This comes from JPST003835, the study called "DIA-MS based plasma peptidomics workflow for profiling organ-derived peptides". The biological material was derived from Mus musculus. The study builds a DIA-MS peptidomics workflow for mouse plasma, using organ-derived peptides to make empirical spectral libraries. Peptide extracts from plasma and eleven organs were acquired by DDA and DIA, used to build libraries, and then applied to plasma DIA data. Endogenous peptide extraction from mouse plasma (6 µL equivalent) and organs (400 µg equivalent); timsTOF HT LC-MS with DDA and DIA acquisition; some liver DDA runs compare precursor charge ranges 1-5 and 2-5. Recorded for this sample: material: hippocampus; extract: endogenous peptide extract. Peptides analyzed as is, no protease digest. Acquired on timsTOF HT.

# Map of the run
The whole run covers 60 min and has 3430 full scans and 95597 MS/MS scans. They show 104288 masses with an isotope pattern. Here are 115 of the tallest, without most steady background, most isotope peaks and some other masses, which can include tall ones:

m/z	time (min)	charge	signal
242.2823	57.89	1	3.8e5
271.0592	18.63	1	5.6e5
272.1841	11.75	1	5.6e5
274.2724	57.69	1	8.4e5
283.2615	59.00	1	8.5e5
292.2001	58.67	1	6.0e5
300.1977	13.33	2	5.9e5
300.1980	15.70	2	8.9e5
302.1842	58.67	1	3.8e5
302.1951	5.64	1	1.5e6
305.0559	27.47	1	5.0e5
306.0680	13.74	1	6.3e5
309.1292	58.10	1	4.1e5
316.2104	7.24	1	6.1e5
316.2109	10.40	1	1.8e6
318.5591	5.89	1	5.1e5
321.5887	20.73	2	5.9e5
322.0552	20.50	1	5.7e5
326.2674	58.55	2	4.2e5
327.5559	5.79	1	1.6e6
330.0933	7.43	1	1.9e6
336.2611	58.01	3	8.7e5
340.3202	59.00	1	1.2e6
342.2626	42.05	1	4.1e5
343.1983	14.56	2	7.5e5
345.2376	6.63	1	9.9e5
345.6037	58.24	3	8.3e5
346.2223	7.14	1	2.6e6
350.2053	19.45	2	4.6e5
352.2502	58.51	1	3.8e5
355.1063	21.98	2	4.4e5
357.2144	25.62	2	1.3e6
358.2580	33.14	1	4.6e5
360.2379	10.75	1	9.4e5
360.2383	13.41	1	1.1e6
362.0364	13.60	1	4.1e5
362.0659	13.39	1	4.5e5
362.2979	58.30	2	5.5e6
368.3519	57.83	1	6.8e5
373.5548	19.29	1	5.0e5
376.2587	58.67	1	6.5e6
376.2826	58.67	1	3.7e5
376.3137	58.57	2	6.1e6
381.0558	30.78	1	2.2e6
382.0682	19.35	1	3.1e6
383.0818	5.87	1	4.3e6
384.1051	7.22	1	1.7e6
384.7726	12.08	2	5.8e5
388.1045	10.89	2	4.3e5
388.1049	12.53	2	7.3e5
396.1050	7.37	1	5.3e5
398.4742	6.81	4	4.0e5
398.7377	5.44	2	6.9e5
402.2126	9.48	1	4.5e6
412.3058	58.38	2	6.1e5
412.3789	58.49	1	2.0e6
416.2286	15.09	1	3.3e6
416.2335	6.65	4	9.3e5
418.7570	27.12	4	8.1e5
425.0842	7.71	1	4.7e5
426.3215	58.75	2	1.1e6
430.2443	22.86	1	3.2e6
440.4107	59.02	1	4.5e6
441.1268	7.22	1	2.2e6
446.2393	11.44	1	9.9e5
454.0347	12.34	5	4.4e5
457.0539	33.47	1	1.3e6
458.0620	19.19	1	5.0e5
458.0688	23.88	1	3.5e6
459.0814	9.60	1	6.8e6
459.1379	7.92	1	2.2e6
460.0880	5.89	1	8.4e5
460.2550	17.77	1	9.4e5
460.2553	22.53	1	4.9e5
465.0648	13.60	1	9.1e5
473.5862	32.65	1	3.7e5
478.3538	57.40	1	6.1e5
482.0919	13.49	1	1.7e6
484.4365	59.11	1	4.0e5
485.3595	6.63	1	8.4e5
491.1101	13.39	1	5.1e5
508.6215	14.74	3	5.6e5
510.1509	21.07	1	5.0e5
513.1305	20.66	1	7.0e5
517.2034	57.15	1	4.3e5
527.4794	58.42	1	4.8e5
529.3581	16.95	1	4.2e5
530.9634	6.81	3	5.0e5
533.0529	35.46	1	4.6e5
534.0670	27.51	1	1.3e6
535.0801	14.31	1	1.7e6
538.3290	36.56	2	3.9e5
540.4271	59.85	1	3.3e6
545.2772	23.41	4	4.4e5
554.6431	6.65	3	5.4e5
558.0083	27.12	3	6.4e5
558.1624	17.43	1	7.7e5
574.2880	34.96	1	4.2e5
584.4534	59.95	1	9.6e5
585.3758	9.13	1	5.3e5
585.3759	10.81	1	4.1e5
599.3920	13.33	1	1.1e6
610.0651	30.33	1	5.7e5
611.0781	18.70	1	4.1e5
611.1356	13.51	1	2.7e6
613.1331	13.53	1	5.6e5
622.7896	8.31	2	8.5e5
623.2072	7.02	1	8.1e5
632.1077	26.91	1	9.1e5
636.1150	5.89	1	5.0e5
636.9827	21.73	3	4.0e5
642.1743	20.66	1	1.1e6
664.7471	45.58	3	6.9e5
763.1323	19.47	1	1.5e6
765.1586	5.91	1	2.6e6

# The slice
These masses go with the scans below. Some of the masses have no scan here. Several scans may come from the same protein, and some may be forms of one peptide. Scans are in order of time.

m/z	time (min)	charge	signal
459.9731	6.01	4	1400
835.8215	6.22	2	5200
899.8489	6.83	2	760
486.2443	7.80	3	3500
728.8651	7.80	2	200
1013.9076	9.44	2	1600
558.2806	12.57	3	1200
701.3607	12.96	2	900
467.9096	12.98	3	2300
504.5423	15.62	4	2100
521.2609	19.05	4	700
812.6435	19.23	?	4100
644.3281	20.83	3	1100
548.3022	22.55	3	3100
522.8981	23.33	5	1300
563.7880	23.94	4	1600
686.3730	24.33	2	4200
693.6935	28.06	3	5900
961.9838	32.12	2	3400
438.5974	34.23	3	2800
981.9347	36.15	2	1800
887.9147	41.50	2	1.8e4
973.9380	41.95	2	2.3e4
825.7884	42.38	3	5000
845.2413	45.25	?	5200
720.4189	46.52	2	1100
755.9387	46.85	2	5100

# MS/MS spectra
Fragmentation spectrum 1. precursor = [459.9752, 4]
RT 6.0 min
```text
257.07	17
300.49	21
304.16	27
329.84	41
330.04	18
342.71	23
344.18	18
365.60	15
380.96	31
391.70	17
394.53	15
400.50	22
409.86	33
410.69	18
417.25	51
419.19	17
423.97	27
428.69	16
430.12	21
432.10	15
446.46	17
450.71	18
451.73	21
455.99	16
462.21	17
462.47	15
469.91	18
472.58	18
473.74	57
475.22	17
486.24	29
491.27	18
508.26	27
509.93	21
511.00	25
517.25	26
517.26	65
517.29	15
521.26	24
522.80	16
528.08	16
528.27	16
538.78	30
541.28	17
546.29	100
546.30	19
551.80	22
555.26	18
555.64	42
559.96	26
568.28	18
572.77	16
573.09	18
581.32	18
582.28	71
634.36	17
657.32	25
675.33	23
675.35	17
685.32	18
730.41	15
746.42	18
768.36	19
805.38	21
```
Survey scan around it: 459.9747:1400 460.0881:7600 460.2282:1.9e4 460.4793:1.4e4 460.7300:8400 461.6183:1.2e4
Proposed sequence: ARKMKDTDSEEEIRE
Conf.: confident
Not ruled out: none in contention
Fragment ions:
304.16 → y2
417.25 → y3
473.74 → b8^2
508.26 → b9-H2O^2
517.26 → b9^2
528.27 → y4-H2O
546.29 → y4
572.77 → b10-H2O^2
657.32 → y5-H2O
675.33 → y5
730.41 → b6
805.38 → y13^2

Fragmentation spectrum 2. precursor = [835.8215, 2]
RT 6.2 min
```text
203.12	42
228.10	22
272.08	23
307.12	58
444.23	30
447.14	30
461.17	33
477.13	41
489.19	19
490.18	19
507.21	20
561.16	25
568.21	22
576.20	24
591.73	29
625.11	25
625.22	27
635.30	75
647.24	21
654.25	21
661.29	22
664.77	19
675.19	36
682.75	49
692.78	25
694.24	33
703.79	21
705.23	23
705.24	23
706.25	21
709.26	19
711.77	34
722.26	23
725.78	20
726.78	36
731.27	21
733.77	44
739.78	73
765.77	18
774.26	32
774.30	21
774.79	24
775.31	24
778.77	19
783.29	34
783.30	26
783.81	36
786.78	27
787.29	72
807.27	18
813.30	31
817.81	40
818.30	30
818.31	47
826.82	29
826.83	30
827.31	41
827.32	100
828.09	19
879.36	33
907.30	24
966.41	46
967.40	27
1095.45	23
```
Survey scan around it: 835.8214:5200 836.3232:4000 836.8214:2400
Proposed sequence: VMDDDESDEKEANSS
Conf.: confident
Not ruled out: none in contention
Fragment ions:
203.12 → a2
307.12 → y3
461.17 → b4
477.13 → MDDD internal
489.19 → y5-H2O
490.18 → y5-NH3
507.21 → y5
576.20 → b5
635.30 → y6
647.24 → b11^2
654.25 → y12-H2O^2
682.75 → b12^2
705.24 → b6
711.77 → y13-H2O^2
731.27 → b13-NH3^2
739.78 → b13^2
774.26 → b7-H2O
774.30 → b14-H2O^2
774.79 → b14-NH3^2
783.30 → b14^2
783.81 → b14^2 M+1
826.82 → parent-H2O^2
827.31 → parent-NH3^2
879.36 → y8
907.30 → b8
966.41 → y9
1095.45 → y10

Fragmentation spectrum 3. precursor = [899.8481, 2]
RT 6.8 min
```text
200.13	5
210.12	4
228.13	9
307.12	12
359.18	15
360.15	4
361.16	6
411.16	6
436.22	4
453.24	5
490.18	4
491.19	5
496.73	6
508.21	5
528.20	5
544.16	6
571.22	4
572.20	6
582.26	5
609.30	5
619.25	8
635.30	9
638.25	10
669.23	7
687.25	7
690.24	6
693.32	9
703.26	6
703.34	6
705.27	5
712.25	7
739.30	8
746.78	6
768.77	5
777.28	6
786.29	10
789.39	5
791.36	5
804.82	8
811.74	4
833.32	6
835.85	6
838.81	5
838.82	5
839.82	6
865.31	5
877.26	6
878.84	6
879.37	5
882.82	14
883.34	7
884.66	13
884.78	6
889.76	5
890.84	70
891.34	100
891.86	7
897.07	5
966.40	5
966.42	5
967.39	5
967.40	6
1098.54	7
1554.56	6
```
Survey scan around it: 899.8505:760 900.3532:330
Relative to scan 2, the neutral mass is about 128.05 Da heavier. The peaks in common include that scan's y3, y6, y8 and y9. Shifted by that mass, divided by the ion's charge: that scan's b12^2 to 746.78 (b13^2 here).
Proposed sequence: QVMDDDESDEKEANSS
Conf.: fairly confident
Not ruled out: none in contention
Fragment ions:
228.13 → b2
307.12 → y3
359.18 → b3
360.15 → y4-H2O
490.18 → y5-NH3
571.22 → b5-H2O
572.20 → b5-NH3
635.30 → y6
712.25 → y13-NH3^2
746.78 → b13^2
777.28 → y14-H2O^2
786.29 → y14^2
838.81 → b15-NH3^2
879.37 → y8
890.84 → parent-H2O^2
891.34 → parent-NH3^2
966.40 → y9
1554.56 → y14-NH3

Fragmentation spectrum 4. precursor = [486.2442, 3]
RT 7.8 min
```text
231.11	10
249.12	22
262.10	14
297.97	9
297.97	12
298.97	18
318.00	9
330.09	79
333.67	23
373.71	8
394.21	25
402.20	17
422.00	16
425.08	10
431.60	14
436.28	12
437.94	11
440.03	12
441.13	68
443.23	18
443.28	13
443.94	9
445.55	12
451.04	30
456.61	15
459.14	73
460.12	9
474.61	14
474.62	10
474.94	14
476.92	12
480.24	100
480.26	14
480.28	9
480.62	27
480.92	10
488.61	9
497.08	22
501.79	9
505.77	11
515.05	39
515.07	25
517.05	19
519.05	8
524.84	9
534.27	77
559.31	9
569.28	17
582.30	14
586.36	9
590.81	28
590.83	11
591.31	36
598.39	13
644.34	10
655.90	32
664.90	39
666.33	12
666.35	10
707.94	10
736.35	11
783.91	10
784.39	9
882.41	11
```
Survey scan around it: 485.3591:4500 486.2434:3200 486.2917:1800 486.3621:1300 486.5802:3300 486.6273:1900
Proposed sequence: EFLGKSEPERQH
Conf.: fairly confident
Not ruled out: none in contention
Fragment ions:
249.12 → a2
333.67 → y5^2
394.21 → y10^3
402.20 → GKSE internal
443.23 → y11^3
480.24 → parent-H2O^3
534.27 → y9^2
569.28 → y4
582.30 → y10-NH3^2
590.81 → y10^2
591.31 → y10^2 M+1
644.34 → b6-H2O
666.33 → y5
882.41 → y7

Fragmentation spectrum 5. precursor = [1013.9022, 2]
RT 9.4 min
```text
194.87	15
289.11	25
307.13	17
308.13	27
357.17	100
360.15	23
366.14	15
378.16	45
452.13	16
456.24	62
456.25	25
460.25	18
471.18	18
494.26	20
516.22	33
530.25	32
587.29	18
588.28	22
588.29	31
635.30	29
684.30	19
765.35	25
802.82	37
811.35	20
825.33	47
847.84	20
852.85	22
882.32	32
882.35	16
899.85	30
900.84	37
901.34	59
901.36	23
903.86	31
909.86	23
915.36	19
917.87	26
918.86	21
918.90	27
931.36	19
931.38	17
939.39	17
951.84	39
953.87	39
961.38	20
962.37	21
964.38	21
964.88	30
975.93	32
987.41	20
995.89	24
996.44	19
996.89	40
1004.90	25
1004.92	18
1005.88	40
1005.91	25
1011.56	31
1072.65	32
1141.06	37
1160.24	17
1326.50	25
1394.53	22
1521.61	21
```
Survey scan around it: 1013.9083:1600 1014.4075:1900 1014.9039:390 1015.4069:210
Against scan 3, the neutral mass is about 228.11 Da heavier. The peaks in common include that scan's y3 and y6. Moved by the same mass: that scan's b2 to 456.24 (b4 here), b3 to 587.29 (b5 here).
Proposed sequence: VEQVMDDDESDEKEANSS
Conf.: confident
Not ruled out: none in contention
Fragment ions:
289.11 → y3-H2O
307.13 → y3
357.17 → b3
360.15 → y4-H2O
378.16 → y4
456.24 → b4
587.29 → b5
635.30 → y6
684.30 → b6-H2O
825.33 → b14^2
899.85 → y16^2
915.36 → b8-NH3
917.87 → b16^2
961.38 → b17^2
964.38 → y17^2
964.88 → y17^2 M+1
1004.90 → parent-H2O^2

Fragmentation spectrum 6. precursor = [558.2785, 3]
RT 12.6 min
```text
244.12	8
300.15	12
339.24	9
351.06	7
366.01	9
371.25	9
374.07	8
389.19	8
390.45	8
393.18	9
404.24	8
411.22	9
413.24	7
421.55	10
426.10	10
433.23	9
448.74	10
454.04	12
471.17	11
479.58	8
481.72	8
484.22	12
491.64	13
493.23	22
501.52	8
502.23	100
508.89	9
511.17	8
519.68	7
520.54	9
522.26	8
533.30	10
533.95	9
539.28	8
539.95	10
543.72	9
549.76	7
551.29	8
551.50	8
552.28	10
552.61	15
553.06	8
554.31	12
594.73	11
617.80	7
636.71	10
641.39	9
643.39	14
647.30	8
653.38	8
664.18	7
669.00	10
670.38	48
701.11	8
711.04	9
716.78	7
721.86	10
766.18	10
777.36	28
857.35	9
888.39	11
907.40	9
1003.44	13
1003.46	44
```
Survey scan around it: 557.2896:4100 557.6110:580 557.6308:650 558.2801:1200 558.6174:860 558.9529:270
Proposed sequence: KEGLELPEDEEEKK
Conf.: fairly confident
Not ruled out: none in contention
Fragment ions:
389.19 → y6^2
404.24 → y3
411.22 → b4-NH3
413.24 → GLEL internal
448.74 → b8^2
493.23 → y8-H2O^2
502.23 → y8^2
533.30 → y4
539.28 → b5-H2O
549.76 → y9-H2O^2
552.28 → parent-H2O^3
552.61 → parent-NH3^3
670.38 → b6
777.36 → y6
888.39 → y7-H2O
1003.46 → y8

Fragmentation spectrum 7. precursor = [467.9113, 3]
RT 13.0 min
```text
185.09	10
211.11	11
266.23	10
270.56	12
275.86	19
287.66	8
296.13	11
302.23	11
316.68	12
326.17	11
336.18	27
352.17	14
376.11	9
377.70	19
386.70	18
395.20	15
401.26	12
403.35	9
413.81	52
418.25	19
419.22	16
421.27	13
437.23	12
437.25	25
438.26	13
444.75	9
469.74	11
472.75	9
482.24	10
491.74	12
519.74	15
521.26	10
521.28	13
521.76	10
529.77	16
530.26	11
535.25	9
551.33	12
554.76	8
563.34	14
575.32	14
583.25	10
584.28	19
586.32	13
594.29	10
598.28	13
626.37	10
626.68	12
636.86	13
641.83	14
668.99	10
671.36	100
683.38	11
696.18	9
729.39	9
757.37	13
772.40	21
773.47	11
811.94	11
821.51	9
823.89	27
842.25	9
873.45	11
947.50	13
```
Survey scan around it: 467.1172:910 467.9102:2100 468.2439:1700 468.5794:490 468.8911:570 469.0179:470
Proposed sequence: ETLNATTPHYVR
Conf.: confident
Not ruled out: none in contention
Fragment ions:
287.66 → y4^2
326.17 → b3-H2O
336.18 → y5^2
377.70 → y6-H2O^2
386.70 → y6^2
437.23 → y7^2
437.25 → y3
472.75 → y8^2
521.26 → y9-NH3^2
521.76 → y9-NH3^2 M+1
529.77 → y9^2
586.32 → y10^2
671.36 → y5
772.40 → y6
873.45 → y7

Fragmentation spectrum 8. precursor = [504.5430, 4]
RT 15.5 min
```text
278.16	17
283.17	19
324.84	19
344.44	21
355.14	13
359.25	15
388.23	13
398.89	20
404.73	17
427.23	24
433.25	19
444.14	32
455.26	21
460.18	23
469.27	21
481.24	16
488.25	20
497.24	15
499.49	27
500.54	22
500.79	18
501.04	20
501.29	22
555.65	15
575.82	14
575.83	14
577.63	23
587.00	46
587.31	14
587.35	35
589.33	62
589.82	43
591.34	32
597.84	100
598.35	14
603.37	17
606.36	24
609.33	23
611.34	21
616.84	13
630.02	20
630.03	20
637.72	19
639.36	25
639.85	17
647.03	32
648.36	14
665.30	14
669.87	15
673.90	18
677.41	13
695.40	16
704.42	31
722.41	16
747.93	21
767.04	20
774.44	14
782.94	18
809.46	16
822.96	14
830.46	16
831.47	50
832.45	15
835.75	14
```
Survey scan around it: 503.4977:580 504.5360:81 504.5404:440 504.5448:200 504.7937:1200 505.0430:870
Proposed sequence: KAGPPASIVPLMRQHRTR
Conf.: fairly confident
Not ruled out: none in contention
Fragment ions:
398.89 → y9^3
433.25 → b5-H2O
587.00 → y15^3
589.33 → y9-NH3^2
597.84 → y9^2
609.33 → b7
695.40 → y11-NH3^2
704.42 → b8-H2O
722.41 → b8
774.44 → y13-NH3^2
782.94 → y13^2
822.96 → y14-NH3^2
831.47 → y14^2

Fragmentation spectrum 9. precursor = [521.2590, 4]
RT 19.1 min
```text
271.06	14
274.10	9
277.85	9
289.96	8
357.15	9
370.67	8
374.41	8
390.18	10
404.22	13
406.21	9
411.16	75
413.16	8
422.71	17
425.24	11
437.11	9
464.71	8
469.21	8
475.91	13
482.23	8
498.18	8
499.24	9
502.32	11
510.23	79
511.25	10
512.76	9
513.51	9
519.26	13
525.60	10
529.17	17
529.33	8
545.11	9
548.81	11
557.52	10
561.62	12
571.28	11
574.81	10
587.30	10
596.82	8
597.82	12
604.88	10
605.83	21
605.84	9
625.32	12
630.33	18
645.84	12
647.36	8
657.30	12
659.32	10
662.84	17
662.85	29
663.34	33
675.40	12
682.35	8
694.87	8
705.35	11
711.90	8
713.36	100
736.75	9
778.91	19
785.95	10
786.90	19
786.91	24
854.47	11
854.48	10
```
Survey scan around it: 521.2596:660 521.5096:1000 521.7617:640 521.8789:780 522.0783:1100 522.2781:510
Proposed sequence: HSDAVFTDNYTRLRKQM
Conf.: fairly confident
Not ruled out: none in contention
Fragment ions:
370.67 → b7-H2O^2
406.21 → y3
411.16 → b4
475.91 → y11^3
510.23 → b5
596.82 → y9-NH3^2
657.30 → b6
662.84 → y10^2
675.40 → y5
713.36 → y11^2
786.90 → y12^2

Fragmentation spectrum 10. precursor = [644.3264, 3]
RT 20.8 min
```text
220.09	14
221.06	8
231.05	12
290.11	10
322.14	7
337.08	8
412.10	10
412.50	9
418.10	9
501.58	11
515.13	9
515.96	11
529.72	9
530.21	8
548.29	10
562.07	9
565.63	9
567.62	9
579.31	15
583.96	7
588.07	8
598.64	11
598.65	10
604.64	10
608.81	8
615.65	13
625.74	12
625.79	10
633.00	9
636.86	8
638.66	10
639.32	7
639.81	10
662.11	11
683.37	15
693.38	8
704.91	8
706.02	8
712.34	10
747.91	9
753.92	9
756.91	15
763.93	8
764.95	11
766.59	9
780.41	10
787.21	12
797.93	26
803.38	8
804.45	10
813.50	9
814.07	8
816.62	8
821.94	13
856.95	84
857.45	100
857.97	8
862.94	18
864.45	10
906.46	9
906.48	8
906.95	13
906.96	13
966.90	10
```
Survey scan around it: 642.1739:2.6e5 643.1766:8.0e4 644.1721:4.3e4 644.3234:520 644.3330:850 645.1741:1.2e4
Proposed sequence: SMAEFLKVKGEKSGTMST
Conf.: fairly confident
Not ruled out: none in contention
Fragment ions:
638.66 → parent-NH3^3
683.37 → y13^2
747.91 → y14-H2O^2
756.91 → y14^2
856.95 → y16^2
857.45 → y16^2 M+1
862.94 → b16^2
906.46 → b17^2
906.48 → b8
906.96 → b17^2 M+1

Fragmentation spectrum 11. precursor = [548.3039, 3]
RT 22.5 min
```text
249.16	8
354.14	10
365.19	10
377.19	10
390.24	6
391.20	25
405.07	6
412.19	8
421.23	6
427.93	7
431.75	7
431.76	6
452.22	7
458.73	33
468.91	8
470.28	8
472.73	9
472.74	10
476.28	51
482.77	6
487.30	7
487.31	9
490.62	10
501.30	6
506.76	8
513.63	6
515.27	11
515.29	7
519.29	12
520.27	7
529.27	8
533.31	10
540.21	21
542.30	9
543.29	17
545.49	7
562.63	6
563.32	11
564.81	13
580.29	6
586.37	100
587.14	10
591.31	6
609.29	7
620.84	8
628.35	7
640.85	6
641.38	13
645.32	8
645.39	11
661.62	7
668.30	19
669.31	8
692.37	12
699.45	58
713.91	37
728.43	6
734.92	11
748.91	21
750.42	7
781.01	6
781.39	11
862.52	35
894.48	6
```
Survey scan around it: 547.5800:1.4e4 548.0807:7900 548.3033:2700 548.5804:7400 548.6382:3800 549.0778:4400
Proposed sequence: SEHGEKLYLVRALQ
Conf.: confident
Not ruled out: none in contention
Fragment ions:
354.14 → b3
390.24 → LYL internal
391.20 → b7^2
431.76 → y7^2
452.22 → HGEK internal
470.28 → y4-NH3
472.73 → b8^2
476.28 → y12^3
487.30 → y4
519.29 → y13^3
520.27 → b9-H2O^2
529.27 → b9^2
540.21 → b5
542.30 → parent-H2O^3
586.37 → y5
645.39 → y11^2
668.30 → b6
692.37 → b12^2
699.45 → y6
713.91 → y12^2
748.91 → b13^2
781.39 → b7
862.52 → y7

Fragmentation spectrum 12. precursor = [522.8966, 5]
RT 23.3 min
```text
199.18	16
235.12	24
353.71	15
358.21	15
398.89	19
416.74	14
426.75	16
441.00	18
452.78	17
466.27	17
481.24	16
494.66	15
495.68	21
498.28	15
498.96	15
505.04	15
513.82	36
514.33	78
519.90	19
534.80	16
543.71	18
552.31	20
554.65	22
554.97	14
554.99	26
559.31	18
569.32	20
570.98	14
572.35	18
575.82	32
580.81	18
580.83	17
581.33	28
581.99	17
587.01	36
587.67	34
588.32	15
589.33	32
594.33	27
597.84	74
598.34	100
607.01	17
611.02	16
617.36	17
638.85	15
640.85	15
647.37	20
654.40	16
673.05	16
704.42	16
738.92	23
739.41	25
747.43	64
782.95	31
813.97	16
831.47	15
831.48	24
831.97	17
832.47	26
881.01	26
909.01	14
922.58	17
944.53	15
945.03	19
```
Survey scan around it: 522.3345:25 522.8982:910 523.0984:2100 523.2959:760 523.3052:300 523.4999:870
Against scan 8, the neutral mass is about 595.30 Da heavier. Recurring here: scan 8's y9^2, y9^3, y13^2, y14^2 and y15^3.
Proposed sequence: HPFLTKAGPPASIVPLMRQHRTR
Conf.: fairly confident
Not ruled out: none in contention
Fragment ions:
235.12 → b2
358.21 → TKAG internal
398.89 → y9^3
466.27 → PPASI internal
554.65 → y14^3
554.99 → y14^3 M+1
559.31 → b11^2
587.01 → y15^3
589.33 → y9-NH3^2
597.84 → y9^2
598.34 → y9^2 M+1
647.37 → y10^2
738.92 → y12-NH3^2
739.41 → y12-NH3^2 M+1
747.43 → y12^2
782.95 → y13^2
813.97 → b16^2
831.47 → y14^2
831.97 → y14^2 M+1
832.47 → y14^2 M+2

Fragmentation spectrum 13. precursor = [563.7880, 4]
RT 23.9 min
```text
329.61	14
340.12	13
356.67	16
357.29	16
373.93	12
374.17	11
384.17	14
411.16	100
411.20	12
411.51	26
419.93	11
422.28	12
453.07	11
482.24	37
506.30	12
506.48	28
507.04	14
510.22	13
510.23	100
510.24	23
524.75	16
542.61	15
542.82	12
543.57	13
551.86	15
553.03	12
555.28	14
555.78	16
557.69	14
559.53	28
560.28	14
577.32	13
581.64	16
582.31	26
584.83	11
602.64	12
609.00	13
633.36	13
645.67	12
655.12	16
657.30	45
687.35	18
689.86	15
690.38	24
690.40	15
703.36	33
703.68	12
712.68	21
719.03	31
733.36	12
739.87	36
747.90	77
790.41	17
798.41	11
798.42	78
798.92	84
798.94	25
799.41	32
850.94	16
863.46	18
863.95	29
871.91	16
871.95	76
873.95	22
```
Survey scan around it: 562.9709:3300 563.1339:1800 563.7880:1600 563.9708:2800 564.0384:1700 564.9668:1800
Relative to scan 9, this peptide measures about 170.12 Da heavier. Recurring here: scan 9's b4, b5 and b6. Shifted by that mass, divided by the ion's charge: that scan's y10^2 to 747.90 (y12^2 here), y11^2 to 798.42 (y13^2 here), y12^2 to 871.95 (y14^2 here).
Proposed sequence: HSDAVFTDNYTRLRKQMAV
Conf.: fairly confident
Not ruled out: none in contention
Fragment ions:
340.12 → b3
411.16 → b4
482.24 → a5
510.23 → b5
542.82 → y9-H2O^2
559.53 → parent-NH3^4
581.64 → y14^3
633.36 → y10^2
657.30 → b6
690.38 → y11^2
747.90 → y12^2
798.42 → y13^2
798.92 → y13^2 M+1
871.95 → y14^2

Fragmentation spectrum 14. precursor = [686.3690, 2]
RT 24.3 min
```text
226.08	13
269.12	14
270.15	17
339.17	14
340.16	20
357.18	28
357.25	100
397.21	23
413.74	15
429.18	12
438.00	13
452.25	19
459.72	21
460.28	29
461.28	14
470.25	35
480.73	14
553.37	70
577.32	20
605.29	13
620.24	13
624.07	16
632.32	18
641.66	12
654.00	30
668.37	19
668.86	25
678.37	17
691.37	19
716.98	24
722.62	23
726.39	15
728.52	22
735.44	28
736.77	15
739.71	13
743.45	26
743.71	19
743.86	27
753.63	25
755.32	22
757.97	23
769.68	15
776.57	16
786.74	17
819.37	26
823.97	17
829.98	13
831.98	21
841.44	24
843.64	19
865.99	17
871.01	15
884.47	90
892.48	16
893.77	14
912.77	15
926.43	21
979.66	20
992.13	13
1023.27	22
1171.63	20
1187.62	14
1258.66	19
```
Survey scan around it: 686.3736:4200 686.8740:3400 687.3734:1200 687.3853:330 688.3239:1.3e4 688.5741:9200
Proposed sequence: ISSSISEDPVPIK
Conf.: fairly confident
Not ruled out: none in contention
Fragment ions:
270.15 → b3-H2O
357.18 → b4-H2O
357.25 → y3
553.37 → y5
819.37 → b8
884.47 → y8
1258.66 → y12

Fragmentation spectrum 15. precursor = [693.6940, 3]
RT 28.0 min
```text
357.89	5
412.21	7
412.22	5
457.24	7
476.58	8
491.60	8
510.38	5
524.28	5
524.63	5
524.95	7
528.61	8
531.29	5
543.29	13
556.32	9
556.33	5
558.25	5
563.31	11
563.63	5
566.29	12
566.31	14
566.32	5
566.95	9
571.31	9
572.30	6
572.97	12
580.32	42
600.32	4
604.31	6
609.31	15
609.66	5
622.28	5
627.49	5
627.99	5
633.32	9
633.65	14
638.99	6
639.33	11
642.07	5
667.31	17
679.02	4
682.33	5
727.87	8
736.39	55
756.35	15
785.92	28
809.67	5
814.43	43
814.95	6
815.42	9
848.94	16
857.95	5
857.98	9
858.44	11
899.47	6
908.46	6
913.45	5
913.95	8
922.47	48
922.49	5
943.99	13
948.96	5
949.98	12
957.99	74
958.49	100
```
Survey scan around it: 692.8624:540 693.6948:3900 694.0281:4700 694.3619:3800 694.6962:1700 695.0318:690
Proposed sequence: RSGGVVKDNFVPTNVGSEAF-(amid)
Conf.: fairly confident
Not ruled out: none in contention
Fragment ions:
412.22 → VPTN internal
457.24 → VKDN internal
556.32 → b6
571.31 → b11-H2O^2
580.32 → b11^2
727.87 → b14-NH3^2
736.39 → b14^2
785.92 → b15^2
814.43 → b16^2
848.94 → b17-H2O^2
857.95 → b17^2
913.95 → b18-NH3^2
922.47 → b18^2
957.99 → b19^2
958.49 → b19^2 M+1

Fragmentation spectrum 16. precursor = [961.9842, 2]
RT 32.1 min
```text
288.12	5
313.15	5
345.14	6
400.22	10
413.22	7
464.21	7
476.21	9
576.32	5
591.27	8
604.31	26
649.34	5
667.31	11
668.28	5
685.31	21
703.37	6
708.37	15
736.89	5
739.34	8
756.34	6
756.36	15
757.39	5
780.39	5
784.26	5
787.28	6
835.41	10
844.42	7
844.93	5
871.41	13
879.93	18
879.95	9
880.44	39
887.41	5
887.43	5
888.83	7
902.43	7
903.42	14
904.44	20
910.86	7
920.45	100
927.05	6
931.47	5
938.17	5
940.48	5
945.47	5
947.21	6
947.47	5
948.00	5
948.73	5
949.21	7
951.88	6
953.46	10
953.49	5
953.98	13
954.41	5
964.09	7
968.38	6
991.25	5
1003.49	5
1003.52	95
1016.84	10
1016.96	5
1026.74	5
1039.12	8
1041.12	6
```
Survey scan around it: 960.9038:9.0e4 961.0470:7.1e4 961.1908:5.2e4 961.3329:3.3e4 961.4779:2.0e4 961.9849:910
Against scan 15, this peptide measures about 156.11 Da lighter. Moved by the same mass, divided by the ion's charge: scan 15's b6 to 400.22 (b5 here), b18^2 to 844.42 (b17^2 here), b19^2 to 879.93 (b18^2 here).
Proposed sequence: SGGVVKDNFVPTNVGSEAF-(amid)
Conf.: fairly confident
Not ruled out: none in contention
Fragment ions:
288.12 → SEA internal
313.15 → PTN internal
345.14 → GSEA internal
400.22 → b5
476.21 → DNFV internal
649.34 → b13-H2O^2
757.39 → b8
835.41 → b17-H2O^2
844.42 → b17^2
871.41 → b18-NH3^2
879.93 → b18^2
887.43 → b9-NH3
902.43 → y9-H2O
903.42 → y9-NH3
920.45 → y9
953.46 → parent-NH3^2
1003.52 → b10

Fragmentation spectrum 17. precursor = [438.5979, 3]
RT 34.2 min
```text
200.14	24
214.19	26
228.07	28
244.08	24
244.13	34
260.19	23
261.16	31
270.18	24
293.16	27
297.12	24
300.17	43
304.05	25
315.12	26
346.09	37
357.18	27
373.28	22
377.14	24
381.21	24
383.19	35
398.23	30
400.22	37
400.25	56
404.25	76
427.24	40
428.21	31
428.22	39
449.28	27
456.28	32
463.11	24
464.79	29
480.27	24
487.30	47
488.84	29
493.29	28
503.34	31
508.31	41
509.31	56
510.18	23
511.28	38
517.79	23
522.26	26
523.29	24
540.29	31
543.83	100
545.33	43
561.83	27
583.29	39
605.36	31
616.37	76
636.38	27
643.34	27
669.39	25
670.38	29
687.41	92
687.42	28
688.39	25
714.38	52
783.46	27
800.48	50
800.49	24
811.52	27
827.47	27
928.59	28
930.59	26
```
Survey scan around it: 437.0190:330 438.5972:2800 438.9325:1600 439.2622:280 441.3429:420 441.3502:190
Proposed sequence: NIASKIANELKL
Conf.: confident
Not ruled out: none in contention
Fragment ions:
260.19 → y2
357.18 → NEL internal
373.28 → y3
400.25 → IASK internal
456.28 → y8-NH3^2
464.79 → y8^2
508.31 → y9^2
543.83 → y10^2
616.37 → y5
669.39 → y6-H2O
670.38 → y6-NH3
687.41 → y6
783.46 → y7-NH3
800.49 → y7
928.59 → y8

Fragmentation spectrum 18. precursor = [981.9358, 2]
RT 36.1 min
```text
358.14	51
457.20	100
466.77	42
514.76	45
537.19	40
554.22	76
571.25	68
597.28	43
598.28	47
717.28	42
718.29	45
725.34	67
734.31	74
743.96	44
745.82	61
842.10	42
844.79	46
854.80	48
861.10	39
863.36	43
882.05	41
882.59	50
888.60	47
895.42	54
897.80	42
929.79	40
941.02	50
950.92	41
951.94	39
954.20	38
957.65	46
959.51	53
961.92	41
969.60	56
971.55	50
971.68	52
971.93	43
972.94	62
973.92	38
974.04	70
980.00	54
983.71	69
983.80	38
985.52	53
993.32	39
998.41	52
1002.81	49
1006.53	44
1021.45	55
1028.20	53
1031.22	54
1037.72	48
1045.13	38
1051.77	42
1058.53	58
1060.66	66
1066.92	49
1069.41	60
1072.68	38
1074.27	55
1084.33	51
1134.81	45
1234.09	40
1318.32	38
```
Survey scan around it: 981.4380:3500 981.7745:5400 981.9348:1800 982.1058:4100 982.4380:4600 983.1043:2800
Proposed sequence: GDGQVNYEEFVQMM(ox)TAK
Conf.: tentative
Not ruled out: GDGQVNYEEFVQM(ox)MTAK, doubtful
Fragment ions (first sequence):
358.14 → b4
457.20 → b5
554.22 → b6-NH3
571.25 → b6
597.28 → y5
717.28 → b7-NH3
725.34 → y6
734.31 → b7
863.36 → b8
972.94 → parent-H2O^2

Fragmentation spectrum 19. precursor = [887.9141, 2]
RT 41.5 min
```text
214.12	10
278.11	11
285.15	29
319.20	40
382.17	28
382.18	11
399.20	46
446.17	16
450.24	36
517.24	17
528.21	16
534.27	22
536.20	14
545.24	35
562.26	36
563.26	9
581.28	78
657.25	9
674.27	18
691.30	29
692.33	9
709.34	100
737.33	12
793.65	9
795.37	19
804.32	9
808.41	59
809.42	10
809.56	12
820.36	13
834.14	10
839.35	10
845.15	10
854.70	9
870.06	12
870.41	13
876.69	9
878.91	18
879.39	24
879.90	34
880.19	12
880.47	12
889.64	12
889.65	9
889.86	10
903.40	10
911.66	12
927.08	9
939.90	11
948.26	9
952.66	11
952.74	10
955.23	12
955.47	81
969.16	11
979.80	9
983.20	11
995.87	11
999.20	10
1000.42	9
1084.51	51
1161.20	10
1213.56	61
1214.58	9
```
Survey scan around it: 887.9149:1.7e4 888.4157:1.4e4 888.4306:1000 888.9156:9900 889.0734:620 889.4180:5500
Proposed sequence: GQVNYEEFVQMMTAK
Conf.: confident
Not ruled out: none in contention
Fragment ions:
214.12 → VN internal
285.15 → b3
319.20 → y3
382.17 → b4-NH3
399.20 → b4
450.24 → y4
534.27 → a5
536.20 → NYEE internal
545.24 → b5-NH3
562.26 → b5
563.26 → y5-H2O
581.28 → y5
674.27 → b6-NH3
691.30 → b6
709.34 → y6
737.33 → y12-NH3^2
795.37 → y13^2
808.41 → y7
820.36 → b7
878.91 → parent-H2O^2
879.39 → parent-NH3^2
879.90 → parent-NH3^2 M+1
955.47 → y8
1084.51 → y9
1213.56 → y10

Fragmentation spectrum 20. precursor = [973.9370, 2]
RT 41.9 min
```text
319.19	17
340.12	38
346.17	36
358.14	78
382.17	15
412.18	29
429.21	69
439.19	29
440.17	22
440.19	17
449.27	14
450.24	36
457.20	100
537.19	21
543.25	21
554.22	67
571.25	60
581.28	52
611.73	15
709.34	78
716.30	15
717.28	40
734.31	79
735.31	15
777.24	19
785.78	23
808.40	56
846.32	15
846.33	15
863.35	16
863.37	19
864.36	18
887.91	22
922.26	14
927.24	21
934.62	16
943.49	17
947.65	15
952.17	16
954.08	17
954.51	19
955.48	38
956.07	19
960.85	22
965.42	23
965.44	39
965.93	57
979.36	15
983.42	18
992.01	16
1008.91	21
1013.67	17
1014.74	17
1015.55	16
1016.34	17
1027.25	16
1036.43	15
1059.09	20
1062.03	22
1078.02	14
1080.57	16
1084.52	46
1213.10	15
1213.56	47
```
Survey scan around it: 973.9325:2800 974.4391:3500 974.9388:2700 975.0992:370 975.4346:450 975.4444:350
Compared with scan 19, this peptide measures about 172.05 Da heavier. The peaks in common include scan 19's y3, y4, y5, y6, y7, y8, y9 and y10. Shifted by that mass: scan 19's b3 to 457.20 (b5 here), b4 to 571.25 (b6 here), b5 to 734.31 (b7 here), b6 to 863.35 (b8 here).
Proposed sequence: GDGQVNYEEFVQMMTAK
Conf.: confident
Not ruled out: none in contention
Fragment ions:
319.19 → y3
340.12 → b4-H2O
358.14 → b4
429.21 → a5
439.19 → b5-H2O
440.17 → b5-NH3
450.24 → y4
457.20 → b5
543.25 → a6
554.22 → b6-NH3
571.25 → b6
581.28 → y5
709.34 → y6
716.30 → b7-H2O
717.28 → b7-NH3
734.31 → b7
808.40 → y7
846.33 → b8-NH3
863.35 → b8
887.91 → y15^2
955.48 → y8
965.42 → parent-NH3^2
1084.52 → y9
1213.56 → y10

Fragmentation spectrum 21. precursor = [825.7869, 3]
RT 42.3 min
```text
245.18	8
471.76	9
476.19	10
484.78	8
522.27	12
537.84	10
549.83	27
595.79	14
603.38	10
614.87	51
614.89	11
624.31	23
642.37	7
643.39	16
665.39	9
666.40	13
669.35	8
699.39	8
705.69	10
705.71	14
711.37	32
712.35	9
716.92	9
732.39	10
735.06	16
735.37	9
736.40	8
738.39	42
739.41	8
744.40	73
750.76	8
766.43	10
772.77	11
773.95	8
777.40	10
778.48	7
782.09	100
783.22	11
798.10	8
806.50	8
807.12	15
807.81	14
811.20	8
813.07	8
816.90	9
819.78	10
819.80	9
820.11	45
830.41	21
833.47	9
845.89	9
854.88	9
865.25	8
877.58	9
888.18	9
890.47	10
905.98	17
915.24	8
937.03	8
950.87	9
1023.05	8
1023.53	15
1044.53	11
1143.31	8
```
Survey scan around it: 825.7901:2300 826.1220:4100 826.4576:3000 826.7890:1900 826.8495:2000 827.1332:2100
Proposed sequence: (ac)-MEATKQVVNFGPGPAKLPHSVLL
Conf.: confident
Not ruled out: none in contention
Fragment ions:
245.18 → y2
522.27 → b9^2
537.84 → y10^2
595.79 → b10^2
614.87 → y12^2
624.31 → b11^2
643.39 → y13^2
665.39 → y6
716.92 → y14^2
773.95 → y15^2
778.48 → y7
819.78 → parent-H2O^3
820.11 → parent-NH3^3
830.41 → b7
905.98 → b17^2
937.03 → y18^2
1023.05 → b19^2

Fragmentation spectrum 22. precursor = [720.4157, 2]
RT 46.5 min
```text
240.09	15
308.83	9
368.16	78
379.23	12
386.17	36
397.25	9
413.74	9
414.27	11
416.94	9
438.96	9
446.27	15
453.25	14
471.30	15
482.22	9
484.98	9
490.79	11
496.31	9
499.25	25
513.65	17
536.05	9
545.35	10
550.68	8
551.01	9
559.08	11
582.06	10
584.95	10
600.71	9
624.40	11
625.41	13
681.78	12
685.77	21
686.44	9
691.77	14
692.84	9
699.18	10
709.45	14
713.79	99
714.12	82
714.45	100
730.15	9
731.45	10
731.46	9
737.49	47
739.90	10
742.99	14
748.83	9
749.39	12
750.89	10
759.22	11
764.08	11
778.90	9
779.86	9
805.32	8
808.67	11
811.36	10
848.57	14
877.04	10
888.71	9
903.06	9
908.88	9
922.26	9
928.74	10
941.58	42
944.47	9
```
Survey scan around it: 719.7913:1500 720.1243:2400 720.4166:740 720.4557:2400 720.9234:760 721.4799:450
Proposed sequence: EQQIPLSVVKLW
Conf.: fairly confident
Not ruled out: none in contention
Fragment ions:
240.09 → b2-H2O
368.16 → b3-H2O
386.17 → b3
397.25 → PLSV internal
414.27 → SVVK internal
446.27 → y3
471.30 → y8^2
482.22 → b4-NH3
499.25 → b4
545.35 → y4
731.45 → y6
941.58 → y8

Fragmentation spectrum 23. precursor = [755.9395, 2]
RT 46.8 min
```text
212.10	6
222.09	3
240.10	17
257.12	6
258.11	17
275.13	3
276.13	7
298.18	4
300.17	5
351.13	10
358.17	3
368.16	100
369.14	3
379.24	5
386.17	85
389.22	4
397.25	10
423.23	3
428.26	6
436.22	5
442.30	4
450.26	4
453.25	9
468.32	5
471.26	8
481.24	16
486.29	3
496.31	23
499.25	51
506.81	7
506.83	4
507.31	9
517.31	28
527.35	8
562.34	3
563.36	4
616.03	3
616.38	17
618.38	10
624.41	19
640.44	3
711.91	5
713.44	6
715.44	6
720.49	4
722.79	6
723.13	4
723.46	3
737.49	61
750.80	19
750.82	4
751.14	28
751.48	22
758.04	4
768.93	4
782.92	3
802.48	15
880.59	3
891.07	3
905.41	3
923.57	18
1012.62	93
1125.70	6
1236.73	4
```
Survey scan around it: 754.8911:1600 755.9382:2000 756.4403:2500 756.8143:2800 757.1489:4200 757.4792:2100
Against scan 22, the neutral mass is about 71.05 Da heavier. Recurring here: scan 22's b3 and b4. Shifted by that mass, divided by the ion's charge: that scan's y3 to 517.31 (y4 here), y6 to 802.48 (y7 here), y8 to 1012.62 (y9 here), y8^2 to 506.81 (y9^2 here).
Proposed sequence: EQQIPLSVVKLWA
Conf.: confident
Not ruled out: none in contention
Fragment ions:
240.10 → b2-H2O
258.11 → b2
276.13 → y2
298.18 → PLS internal
300.17 → LW internal
358.17 → a3
368.16 → b3-H2O
369.14 → b3-NH3
386.17 → b3
389.22 → y3
428.26 → KLW internal
481.24 → b4-H2O
496.31 → PLSVV internal
499.25 → b4
506.81 → y9^2
507.31 → y9^2 M+1
517.31 → y4
563.36 → y10^2
616.38 → y5
618.38 → b11^2
624.41 → PLSVVK internal
802.48 → y7
1012.62 → y9
1125.70 → y10
1236.73 → y11-NH3

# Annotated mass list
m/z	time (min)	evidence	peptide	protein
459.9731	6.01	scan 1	ARKMKDTDSEEEIRE	Calm1
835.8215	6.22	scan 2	VMDDDESDEKEANSS	Nfu1
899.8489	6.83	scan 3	QVMDDDESDEKEANSS	Nfu1
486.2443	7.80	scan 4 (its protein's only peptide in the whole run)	EFLGKSEPERQH	Abhd12 (rests on one peptide)
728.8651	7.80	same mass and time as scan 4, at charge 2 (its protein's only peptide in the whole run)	EFLGKSEPERQH	Abhd12 (rests on one peptide)
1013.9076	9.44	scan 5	VEQVMDDDESDEKEANSS	Nfu1
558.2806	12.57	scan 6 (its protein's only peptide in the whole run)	KEGLELPEDEEEKK	Hsp90aa1 (or a close relative) (rests on one peptide)
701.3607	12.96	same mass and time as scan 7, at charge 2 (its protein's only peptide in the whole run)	ETLNATTPHYVR	Myo5a (or a close relative) (rests on one peptide)
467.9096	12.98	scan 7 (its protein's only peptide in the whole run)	ETLNATTPHYVR	Myo5a (or a close relative) (rests on one peptide)
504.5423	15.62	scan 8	KAGPPASIVPLMRQHRTR	Pak4
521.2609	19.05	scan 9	HSDAVFTDNYTRLRKQM	Vip
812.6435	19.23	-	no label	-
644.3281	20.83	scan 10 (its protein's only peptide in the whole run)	SMAEFLKVKGEKSGTMST	Prpf31 (rests on one peptide)
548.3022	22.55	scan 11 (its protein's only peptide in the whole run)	SEHGEKLYLVRALQ	Nck2 (rests on one peptide)
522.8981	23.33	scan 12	HPFLTKAGPPASIVPLMRQHRTR	Pak4
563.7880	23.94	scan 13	HSDAVFTDNYTRLRKQMAV	Vip
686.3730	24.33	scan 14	ISSSISEDPVPIK	Vip
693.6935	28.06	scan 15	RSGGVVKDNFVPTNVGSEAF-(amid)	Calca
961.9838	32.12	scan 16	SGGVVKDNFVPTNVGSEAF-(amid)	Calca
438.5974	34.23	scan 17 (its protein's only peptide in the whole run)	NIASKIANELKL	Mark1 (or a close relative) (rests on one peptide)
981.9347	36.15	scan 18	GDGQVNYEEFVQMM(ox)TAK (site uncertain)	Calm1
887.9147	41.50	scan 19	GQVNYEEFVQMMTAK	Calm1
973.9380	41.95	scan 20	GDGQVNYEEFVQMMTAK	Calm1
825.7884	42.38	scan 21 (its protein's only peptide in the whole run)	(ac)-MEATKQVVNFGPGPAKLPHSVLL	Psat1 (rests on one peptide)
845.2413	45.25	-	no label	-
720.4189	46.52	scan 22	EQQIPLSVVKLW	Cacna2d3
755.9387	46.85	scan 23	EQQIPLSVVKLWA	Cacna2d3

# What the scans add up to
- Scans 1, 18, 19 and 20: 3 peptides of Calmodulin-1 (Calm1, P0DP26). These scans cover residues 74-88 and 133-149 of its 149 residues.
- Scans 2, 3 and 5: 3 peptides of NFU1 iron-sulfur cluster scaffold homolog, mitochondrial (Nfu1, Q9QZ23). These scans cover residues 238-255 of its 255 residues.
- Scans 8 and 12: 2 peptides of Serine/threonine-protein kinase PAK 4 (Pak4, Q8BTW9). These scans cover residues 571-593 of its 593 residues.
- Scans 9, 13 and 14: 3 peptides of VIP peptides (Vip, P32648). These scans cover residues 111-123 and 125-143 of its 170 residues.
- Scans 15 and 16: 2 peptides of Calcitonin gene-related peptide 1 (Calca, Q99JA0). These scans cover residues 100-119 of its 128 residues.
- Scans 22 and 23: 2 peptides of Voltage-dependent calcium channel subunit alpha-2/delta-3 (Cacna2d3, Q9Z1L5). These scans cover residues 34-46 of its 1091 residues.